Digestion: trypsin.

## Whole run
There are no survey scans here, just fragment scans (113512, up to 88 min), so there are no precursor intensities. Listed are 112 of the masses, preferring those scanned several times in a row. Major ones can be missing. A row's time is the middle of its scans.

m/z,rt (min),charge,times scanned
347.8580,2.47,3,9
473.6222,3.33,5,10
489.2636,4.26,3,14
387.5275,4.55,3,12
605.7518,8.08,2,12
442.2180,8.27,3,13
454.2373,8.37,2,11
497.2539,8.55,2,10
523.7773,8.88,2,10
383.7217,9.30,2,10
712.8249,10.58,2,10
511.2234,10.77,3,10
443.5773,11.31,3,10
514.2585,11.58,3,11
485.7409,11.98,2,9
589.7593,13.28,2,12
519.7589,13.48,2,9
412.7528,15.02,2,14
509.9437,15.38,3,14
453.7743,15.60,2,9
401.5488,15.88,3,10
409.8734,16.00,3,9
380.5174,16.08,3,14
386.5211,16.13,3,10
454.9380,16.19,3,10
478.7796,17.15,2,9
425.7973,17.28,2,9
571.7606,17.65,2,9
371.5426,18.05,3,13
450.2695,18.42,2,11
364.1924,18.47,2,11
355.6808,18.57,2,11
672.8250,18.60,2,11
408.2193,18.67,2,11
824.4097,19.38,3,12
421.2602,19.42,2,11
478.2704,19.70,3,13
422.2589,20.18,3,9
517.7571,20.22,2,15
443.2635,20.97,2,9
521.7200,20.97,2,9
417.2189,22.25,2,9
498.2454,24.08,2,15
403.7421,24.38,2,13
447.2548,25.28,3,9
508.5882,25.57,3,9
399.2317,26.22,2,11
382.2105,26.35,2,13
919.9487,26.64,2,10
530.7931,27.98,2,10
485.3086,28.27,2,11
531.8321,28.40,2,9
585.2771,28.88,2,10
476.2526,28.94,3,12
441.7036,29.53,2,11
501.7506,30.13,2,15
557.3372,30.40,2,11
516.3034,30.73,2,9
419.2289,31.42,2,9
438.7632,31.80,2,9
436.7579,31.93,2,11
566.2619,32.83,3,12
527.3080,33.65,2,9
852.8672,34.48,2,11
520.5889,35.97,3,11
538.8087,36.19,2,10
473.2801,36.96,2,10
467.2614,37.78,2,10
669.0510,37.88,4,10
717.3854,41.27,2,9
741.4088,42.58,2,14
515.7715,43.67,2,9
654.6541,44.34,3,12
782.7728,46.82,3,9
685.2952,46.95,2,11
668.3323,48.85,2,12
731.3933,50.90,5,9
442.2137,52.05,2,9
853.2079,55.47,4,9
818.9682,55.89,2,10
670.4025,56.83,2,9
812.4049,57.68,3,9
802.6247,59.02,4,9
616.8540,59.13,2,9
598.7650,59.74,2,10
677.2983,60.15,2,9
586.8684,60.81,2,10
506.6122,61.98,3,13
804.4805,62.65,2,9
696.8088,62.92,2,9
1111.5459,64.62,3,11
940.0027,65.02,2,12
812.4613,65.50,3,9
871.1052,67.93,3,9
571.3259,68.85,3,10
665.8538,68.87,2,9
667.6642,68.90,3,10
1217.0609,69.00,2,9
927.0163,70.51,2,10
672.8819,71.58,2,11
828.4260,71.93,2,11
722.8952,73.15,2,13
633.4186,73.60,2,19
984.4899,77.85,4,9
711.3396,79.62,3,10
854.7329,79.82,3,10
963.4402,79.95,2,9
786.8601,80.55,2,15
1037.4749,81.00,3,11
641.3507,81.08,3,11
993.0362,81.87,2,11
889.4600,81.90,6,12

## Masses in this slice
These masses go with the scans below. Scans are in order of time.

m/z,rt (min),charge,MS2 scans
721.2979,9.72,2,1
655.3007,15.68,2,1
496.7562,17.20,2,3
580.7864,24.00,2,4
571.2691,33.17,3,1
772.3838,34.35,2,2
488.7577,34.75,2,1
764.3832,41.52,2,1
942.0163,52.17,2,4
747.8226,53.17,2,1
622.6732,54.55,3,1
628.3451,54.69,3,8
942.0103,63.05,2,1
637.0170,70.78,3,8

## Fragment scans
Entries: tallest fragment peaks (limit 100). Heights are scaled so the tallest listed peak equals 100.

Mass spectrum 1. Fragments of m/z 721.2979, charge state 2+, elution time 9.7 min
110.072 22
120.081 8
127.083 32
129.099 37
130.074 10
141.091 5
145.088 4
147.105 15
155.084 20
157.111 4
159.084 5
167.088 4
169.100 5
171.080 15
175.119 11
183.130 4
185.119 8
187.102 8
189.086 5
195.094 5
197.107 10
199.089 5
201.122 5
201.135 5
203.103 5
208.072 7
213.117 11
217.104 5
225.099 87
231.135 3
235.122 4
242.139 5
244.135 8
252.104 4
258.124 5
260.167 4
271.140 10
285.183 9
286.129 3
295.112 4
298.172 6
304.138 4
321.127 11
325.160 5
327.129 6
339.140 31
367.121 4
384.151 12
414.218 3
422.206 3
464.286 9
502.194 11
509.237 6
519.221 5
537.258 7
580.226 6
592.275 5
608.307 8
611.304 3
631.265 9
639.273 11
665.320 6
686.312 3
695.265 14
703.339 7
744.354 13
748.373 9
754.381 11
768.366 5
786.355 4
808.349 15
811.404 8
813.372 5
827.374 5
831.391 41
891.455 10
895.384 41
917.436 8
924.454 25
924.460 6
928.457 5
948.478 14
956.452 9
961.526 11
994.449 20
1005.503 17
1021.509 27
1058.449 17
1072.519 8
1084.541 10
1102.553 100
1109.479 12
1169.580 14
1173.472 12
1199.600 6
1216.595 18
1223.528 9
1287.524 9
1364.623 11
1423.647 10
Plausible peptides:
- GPNDYSLDEM[+15.9949]ER (prob. 0.90)
Annotation: 155.084 b2, 175.119 y1, 367.121 b4-NH3, 384.151 b4, 631.265 y5-CH4SO, 695.265 y5, 744.354 y6-CH4SO, 808.349 y6, 895.384 y7, 994.449 y8-CH4SO, 1058.449 y8, 1109.479 y9-CH4SO, 1173.472 y9, 1287.524 y10

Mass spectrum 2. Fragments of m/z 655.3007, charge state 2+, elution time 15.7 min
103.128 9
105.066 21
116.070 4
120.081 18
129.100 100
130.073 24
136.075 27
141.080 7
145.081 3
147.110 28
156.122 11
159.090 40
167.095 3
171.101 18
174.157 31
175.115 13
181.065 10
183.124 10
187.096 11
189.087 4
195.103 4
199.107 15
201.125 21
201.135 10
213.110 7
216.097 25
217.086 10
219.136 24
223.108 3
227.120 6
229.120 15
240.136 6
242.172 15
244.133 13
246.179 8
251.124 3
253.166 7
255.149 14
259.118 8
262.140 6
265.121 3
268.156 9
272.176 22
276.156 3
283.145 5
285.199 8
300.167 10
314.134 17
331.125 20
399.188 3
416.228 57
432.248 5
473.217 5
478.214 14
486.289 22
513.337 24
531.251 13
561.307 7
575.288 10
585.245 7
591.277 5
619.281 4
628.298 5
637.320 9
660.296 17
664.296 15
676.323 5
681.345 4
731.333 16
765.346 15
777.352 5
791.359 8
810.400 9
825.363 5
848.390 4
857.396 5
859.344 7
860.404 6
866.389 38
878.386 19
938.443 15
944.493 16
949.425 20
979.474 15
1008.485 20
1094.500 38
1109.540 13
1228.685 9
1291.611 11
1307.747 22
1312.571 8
Plausible peptides:
- SQDITTWSEDK (prob. 0.99)
Annotation: 159.090 imm W, 216.097 b2, 262.140 y2, 331.125 b3, 478.214 y4, 628.298 b6-H2O, 664.296 y5, 765.346 y6, 866.389 y7, 979.474 y8, 1094.500 y9

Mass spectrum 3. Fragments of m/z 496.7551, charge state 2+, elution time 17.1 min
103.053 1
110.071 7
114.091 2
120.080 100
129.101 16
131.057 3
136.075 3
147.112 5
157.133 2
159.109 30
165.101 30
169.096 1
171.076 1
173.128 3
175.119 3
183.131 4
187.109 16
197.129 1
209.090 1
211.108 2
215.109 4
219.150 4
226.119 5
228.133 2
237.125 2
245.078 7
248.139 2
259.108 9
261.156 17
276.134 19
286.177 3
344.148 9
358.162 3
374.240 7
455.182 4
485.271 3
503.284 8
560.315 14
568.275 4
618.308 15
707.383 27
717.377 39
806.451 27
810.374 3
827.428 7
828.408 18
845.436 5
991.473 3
Plausible peptides:
- FQVDELNK (prob. 0.99)
Annotation: 120.080 imm F, 129.101 y1-H2O, 147.112 y1, 228.133 int QV, 245.078 int DE, 248.139 a2, 259.108 b2-NH3, 261.156 y2, 276.134 b2, 358.162 int DEL, 374.240 y3, 485.271 y4-H2O, 503.284 y4, 618.308 y5, 717.377 y6, 827.428 y7-H2O, 828.408 y7-NH3, 845.436 y7

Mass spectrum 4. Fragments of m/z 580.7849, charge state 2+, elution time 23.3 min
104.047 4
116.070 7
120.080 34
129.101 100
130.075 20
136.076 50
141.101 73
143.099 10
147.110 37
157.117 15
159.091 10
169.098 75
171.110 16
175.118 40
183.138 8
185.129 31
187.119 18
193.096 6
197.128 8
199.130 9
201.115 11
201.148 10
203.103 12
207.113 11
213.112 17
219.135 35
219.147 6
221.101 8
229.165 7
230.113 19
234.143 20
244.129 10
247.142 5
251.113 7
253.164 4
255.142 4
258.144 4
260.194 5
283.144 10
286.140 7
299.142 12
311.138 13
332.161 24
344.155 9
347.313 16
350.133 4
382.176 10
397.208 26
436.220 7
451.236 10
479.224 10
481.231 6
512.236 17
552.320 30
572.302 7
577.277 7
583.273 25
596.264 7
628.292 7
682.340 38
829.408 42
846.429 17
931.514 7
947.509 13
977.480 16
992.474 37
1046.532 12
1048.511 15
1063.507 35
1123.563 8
Plausible peptides:
- PAYFVADYSK (prob. 0.99)
Annotation: 120.080 imm F, 129.101 y1-H2O, 136.076 imm Y, 141.101 a2, 147.110 y1, 169.098 b2, 219.147 int FV-CO, 234.143 y2, 247.142 int FV, 283.144 int YF-CO, 286.140 int VAD, 311.138 int YF, 332.161 b3, 350.133 int ADY, 382.176 int AYF, 397.208 y3, 451.236 a4, 479.224 b4, 512.236 y4, 583.273 y5, 682.340 y6, 829.408 y7, 992.474 y8, 1063.507 y9

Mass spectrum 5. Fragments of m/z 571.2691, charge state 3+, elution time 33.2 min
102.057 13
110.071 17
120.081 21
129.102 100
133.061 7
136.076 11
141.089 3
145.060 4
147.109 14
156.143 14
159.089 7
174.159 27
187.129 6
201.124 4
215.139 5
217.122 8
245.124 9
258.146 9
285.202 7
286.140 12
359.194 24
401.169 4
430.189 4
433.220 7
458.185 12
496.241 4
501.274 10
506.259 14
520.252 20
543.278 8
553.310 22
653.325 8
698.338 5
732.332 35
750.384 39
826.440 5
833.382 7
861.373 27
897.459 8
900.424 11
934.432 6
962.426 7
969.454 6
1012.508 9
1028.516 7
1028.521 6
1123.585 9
Plausible peptides:
- RFESPDETPFFPDK (prob. 0.99)
Annotation: 102.057 imm E, 120.081 imm F, 129.102 y1-H2O, 245.124 y4-NH3++, 359.194 y3, 433.220 b3, 506.259 y4, 520.252 b4, 653.325 y5, 732.332 b6, 750.384 y6, 833.382 a7, 861.373 b7, 934.432 a8, 962.426 b8

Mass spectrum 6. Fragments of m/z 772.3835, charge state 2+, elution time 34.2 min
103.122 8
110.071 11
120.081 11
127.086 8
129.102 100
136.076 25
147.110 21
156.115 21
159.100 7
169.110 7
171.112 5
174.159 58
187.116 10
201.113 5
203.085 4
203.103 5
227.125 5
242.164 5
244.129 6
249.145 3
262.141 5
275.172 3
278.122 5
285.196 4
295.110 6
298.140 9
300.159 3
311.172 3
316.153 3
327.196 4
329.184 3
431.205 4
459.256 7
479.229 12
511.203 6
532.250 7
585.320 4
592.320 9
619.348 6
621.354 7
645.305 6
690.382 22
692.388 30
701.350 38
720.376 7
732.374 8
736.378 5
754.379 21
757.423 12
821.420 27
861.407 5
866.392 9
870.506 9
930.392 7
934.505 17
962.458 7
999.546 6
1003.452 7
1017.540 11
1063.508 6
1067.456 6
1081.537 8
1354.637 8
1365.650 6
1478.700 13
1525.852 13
Plausible peptides:
- VSEFM[+15.9949]ITQLGM[+15.9949]QK (prob. 0.90)
Annotation: 120.081 imm F, 129.102 y1-H2O, 275.172 y2, 298.140 b3-H2O, 316.153 b3, 479.229 y4, 592.320 y5, 720.376 y6, 757.423 y7-CH4SO, 821.420 y7, 870.506 y8-CH4SO, 934.505 y8, 1017.540 y9-CH4SO, 1081.537 y9

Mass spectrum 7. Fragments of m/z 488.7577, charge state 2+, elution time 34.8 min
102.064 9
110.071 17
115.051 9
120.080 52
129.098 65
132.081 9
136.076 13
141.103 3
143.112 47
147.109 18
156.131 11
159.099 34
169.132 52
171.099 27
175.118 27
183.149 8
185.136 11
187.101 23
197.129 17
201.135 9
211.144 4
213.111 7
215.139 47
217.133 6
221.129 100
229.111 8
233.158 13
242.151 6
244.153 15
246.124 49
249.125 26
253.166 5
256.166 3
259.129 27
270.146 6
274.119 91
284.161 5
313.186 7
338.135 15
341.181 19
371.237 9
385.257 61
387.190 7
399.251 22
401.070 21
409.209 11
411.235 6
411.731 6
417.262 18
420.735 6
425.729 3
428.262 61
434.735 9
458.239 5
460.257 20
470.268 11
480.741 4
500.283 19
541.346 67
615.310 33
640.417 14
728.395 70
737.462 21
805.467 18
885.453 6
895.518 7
Plausible peptides:
- TFIDDPLR (prob. 0.50)
- TFLDDPLR (prob. 0.50)
I/L variants: identical fragment masses.
Annotation under the best match: 120.080 imm F, 175.118 y1, 221.129 a2, 249.125 b2, 385.257 y3, 500.283 y4, 615.310 y5, 728.395 y6

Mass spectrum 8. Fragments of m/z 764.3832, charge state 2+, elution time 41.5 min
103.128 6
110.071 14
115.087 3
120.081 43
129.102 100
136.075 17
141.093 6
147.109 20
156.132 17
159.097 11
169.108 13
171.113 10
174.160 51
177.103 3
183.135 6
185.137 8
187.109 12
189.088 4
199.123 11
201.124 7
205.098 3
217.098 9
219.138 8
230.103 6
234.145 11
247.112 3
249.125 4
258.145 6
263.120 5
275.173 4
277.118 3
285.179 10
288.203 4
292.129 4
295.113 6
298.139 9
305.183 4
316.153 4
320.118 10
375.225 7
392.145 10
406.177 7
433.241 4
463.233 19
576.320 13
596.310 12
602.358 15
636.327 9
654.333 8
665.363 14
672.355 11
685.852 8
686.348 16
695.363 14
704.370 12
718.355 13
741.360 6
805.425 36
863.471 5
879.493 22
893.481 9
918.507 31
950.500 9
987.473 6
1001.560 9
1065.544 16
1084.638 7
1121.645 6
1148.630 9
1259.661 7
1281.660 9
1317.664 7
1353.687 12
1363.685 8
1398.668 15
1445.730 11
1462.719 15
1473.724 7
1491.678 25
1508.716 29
Relative to scan 6, this peptide measures about 16.00 Da lighter. Shared peaks include scan 6's b3 and y2. Shifted by that mass: that scan's y4 to 463.233, y5 to 576.320, y6 to 704.370, y7 to 805.425, y8 to 918.507.
Plausible peptides:
- VSEFM[+15.9949]ITQLGMQK (prob. 0.99)
Annotation: 120.081 imm F, 129.102 y1-H2O, 187.109 b2, 258.145 y2-NH3, 275.173 y2, 298.139 b3-H2O, 316.153 b3, 463.233 y4, 576.320 y5, 704.370 y6, 805.425 y7, 918.507 y8, 1065.544 b9, 1317.664 b12-CH4SO

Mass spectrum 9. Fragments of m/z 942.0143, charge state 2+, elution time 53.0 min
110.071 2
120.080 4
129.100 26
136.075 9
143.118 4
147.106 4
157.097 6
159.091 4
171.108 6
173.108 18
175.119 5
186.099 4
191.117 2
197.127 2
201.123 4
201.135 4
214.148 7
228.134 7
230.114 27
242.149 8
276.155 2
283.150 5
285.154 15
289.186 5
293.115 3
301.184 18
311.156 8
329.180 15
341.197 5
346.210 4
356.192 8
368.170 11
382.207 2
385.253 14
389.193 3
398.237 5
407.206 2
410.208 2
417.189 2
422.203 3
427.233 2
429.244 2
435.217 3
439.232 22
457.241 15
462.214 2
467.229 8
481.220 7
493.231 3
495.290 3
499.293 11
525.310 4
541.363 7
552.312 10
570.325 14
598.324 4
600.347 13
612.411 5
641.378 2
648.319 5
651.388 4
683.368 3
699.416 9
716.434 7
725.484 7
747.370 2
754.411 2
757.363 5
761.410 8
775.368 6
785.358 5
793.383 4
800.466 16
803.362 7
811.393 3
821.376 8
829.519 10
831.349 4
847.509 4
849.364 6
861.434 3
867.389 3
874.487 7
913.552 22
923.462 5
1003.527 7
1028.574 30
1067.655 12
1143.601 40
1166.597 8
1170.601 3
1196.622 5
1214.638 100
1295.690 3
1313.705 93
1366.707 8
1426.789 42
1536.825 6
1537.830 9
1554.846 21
Plausible peptides:
- TAGVQIVADDLTVTNPLR (prob. 0.99)
Annotation: 157.097 int GV, 175.119 y1, 201.123 int TV, 228.134 int VQ, 230.114 b3, 242.149 int QI, 285.154 int GVQ, 301.184 a4, 329.180 b4, 356.192 int AGVQ, 385.253 y3, 398.237 int GVQI, 429.244 a5, 439.232 b5-H2O, 457.241 b5, 499.293 y4, 552.312 b6-H2O, 570.325 b6, 600.347 y5, 651.388 b7-H2O, 699.416 y6, 800.466 y7, 913.552 y8, 1028.574 y9, 1143.601 y10, 1166.597 b12-H2O, 1196.622 y11-H2O, 1214.638 y11, 1295.690 y12-H2O, 1313.705 y12, 1426.789 y13, 1536.825 y14-H2O, 1537.830 y14-NH3, 1554.846 y14

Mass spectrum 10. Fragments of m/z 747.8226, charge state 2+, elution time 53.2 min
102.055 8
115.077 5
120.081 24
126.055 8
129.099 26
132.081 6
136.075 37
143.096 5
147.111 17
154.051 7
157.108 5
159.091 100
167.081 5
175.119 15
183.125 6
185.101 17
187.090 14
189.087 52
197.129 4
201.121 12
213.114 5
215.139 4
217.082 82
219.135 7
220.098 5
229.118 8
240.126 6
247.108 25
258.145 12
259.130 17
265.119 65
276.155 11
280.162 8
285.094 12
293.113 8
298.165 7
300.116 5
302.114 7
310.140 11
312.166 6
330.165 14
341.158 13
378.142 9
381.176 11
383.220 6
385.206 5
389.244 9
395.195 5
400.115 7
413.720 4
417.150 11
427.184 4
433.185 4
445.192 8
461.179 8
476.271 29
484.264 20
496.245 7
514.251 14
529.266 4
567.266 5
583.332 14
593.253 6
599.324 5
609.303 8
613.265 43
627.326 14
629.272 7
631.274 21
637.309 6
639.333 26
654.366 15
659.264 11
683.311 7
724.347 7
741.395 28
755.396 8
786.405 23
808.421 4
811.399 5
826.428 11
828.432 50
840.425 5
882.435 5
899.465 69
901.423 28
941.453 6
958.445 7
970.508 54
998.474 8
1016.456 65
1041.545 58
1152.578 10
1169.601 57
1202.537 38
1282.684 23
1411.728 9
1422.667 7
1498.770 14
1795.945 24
Plausible peptides:
- EYWDDFYSLEK (prob. 0.99)
Annotation: 102.055 a1, 120.081 imm F, 136.075 imm Y, 147.111 y1, 159.091 imm W, 258.145 y2-H2O, 259.130 y2-NH3, 265.119 a2, 276.155 y2, 293.113 b2, 330.165 int SLE, 389.244 y3, 461.179 b3-H2O, 476.271 y4, 593.253 y9-NH3++, 639.333 y5, 683.311 y10++, 786.405 y6, 901.423 y7, 1016.456 y8, 1202.537 y9

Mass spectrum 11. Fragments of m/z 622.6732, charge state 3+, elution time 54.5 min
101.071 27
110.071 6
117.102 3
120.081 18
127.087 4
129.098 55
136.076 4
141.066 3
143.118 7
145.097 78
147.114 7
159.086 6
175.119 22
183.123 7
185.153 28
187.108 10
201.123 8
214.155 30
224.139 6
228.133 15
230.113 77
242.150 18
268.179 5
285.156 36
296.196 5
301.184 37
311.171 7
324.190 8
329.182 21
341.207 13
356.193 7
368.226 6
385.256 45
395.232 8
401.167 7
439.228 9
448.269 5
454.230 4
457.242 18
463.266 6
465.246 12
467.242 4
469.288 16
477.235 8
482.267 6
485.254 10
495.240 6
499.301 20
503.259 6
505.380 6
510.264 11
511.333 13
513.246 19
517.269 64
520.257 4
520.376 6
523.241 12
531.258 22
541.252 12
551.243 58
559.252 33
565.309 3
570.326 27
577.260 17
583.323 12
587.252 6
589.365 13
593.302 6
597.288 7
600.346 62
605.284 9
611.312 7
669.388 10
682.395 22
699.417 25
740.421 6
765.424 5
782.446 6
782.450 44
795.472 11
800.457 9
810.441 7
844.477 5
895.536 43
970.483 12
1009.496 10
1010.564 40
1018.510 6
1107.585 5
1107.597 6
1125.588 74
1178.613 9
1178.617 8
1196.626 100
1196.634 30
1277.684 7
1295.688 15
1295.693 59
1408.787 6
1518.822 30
Plausible peptides: not identified

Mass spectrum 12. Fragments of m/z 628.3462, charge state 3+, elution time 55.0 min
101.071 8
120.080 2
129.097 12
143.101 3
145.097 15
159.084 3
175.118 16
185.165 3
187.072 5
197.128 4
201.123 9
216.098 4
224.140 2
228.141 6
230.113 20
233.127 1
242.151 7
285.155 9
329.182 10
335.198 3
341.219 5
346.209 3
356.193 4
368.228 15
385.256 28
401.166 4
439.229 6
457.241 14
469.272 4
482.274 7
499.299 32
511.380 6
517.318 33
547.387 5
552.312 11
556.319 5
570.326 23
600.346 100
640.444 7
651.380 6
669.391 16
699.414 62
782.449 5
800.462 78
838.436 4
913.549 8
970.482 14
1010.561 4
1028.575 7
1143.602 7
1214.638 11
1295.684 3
Same neutral mass as scan 9, in a different charge state, but 2 min later. Shared peaks include scan 9's y4, y5, y6, y7, y8, y9, y10 and y11.
Plausible peptides:
- TAGVQIVADDLTVTNPLR (prob. 0.99)
Annotation: 101.071 imm Q, 145.097 a2, 175.118 y1, 187.072 int AD, 201.123 int TV, 216.098 int TN, 230.113 b3, 242.151 int QI, 285.155 int GVQ, 329.182 b4, 341.219 int VQI, 356.193 int AGVQ, 368.228 y3-NH3, 385.256 y3, 401.166 int VADD, 439.229 b5-H2O, 457.241 b5, 482.274 y4-NH3, 499.299 y4, 552.312 b6-H2O, 570.326 b6, 600.346 y5, 651.380 b7-H2O, 669.391 b7, 699.414 y6, 782.449 y7-H2O, 800.462 y7, 838.436 b9-NH3, 913.549 y8, 970.482 b10, 1010.561 y9-H2O, 1028.575 y9, 1143.602 y10, 1214.638 y11, 1295.684 y12-H2O

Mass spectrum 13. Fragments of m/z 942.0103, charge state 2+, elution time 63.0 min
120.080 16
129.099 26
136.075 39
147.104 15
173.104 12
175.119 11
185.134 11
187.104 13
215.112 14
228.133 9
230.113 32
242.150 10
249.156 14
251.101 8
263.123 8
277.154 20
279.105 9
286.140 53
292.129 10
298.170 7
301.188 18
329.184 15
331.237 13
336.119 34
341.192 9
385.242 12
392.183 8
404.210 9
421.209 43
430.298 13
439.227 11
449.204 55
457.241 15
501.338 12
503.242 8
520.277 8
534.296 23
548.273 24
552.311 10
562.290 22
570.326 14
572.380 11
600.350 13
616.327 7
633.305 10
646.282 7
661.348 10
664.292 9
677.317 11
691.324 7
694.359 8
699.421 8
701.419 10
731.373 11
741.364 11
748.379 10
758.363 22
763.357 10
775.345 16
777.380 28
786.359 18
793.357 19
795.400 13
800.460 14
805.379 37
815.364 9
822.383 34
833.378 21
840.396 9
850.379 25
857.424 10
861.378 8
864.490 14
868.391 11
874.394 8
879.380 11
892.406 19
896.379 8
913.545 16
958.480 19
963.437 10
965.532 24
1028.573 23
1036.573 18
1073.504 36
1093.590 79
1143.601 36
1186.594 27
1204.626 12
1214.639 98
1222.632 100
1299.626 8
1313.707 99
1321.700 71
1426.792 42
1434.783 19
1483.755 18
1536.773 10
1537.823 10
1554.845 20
The same precursor as scan 9, but 10 min later. Recurring here: scan 9's y7, y8, y9, y10, y11, y12, y13 and y14.
Plausible peptides:
- TAGVQIVADDLTVTNPLR (prob. 0.90)
Annotation: 175.119 y1, 228.133 int AGV, 230.113 b3, 286.140 int VAD, 301.188 a4, 329.184 b4, 439.227 b5-H2O, 457.241 b5, 552.311 b6-H2O, 570.326 b6, 600.350 y5, 699.421 y6, 800.460 y7, 913.545 y8, 1028.573 y9, 1143.601 y10, 1214.639 y11, 1313.707 y12, 1426.792 y13, 1537.823 y14-NH3, 1554.845 y14

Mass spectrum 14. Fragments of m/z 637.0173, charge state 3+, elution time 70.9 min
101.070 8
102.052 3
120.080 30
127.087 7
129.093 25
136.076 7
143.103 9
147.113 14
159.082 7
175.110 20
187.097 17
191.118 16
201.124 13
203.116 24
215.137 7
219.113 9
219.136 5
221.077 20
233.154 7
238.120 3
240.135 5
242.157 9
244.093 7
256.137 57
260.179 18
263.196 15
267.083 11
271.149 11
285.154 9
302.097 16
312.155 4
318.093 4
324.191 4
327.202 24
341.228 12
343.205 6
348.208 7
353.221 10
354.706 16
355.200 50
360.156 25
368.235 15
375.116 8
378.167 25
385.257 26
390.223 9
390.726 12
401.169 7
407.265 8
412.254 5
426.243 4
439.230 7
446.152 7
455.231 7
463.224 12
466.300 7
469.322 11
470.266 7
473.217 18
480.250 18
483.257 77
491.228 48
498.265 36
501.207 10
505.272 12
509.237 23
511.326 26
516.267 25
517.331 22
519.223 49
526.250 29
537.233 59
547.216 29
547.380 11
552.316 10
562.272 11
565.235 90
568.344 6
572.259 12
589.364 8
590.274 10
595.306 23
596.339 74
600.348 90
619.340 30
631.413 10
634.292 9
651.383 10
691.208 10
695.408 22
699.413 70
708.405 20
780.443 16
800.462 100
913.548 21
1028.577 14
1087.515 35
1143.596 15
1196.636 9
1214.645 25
Relative to scan 12, the neutral mass is about 26.01 Da heavier. Recurring here: scan 12's y3, y5, y6, y7, y8, y9, y10 and y11. Moved by the same mass: scan 12's b4 to 355.200, b5 to 483.257, b6 to 596.339, b7 to 695.408.
Plausible peptides:
- [+26.0157]-TAGVQIVADDLTVTNPLR (prob. 0.90)
Annotation: 101.070 imm Q, 238.120 b3-H2O, 285.154 int GVQ, 302.097 int ADD, 327.202 a4, 355.200 b4, 368.235 y3-NH3, 385.257 y3, 401.169 int VADD, 412.254 int QIVA, 483.257 b5, 568.344 a6, 596.339 b6, 600.348 y5, 695.408 b7, 699.413 y6, 800.462 y7, 913.548 y8, 1028.577 y9, 1143.596 y10, 1196.636 y11-H2O, 1214.645 y11

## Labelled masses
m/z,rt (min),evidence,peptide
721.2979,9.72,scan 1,GPNDYSLDEM[+15.9949]ER
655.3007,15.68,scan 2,SQDITTWSEDK
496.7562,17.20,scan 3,FQVDELNK
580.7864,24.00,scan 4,PAYFVADYSK
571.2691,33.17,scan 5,RFESPDETPFFPDK
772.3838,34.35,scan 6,VSEFM[+15.9949]ITQLGM[+15.9949]QK
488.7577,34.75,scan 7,TFIDDPLR (I or L uncertain)
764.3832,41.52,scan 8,VSEFM[+15.9949]ITQLGMQK
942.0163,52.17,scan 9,TAGVQIVADDLTVTNPLR
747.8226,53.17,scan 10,EYWDDFYSLEK
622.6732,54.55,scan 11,no label
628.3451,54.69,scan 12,TAGVQIVADDLTVTNPLR
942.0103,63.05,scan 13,TAGVQIVADDLTVTNPLR
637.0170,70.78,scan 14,[+26.0157]-TAGVQIVADDLTVTNPLR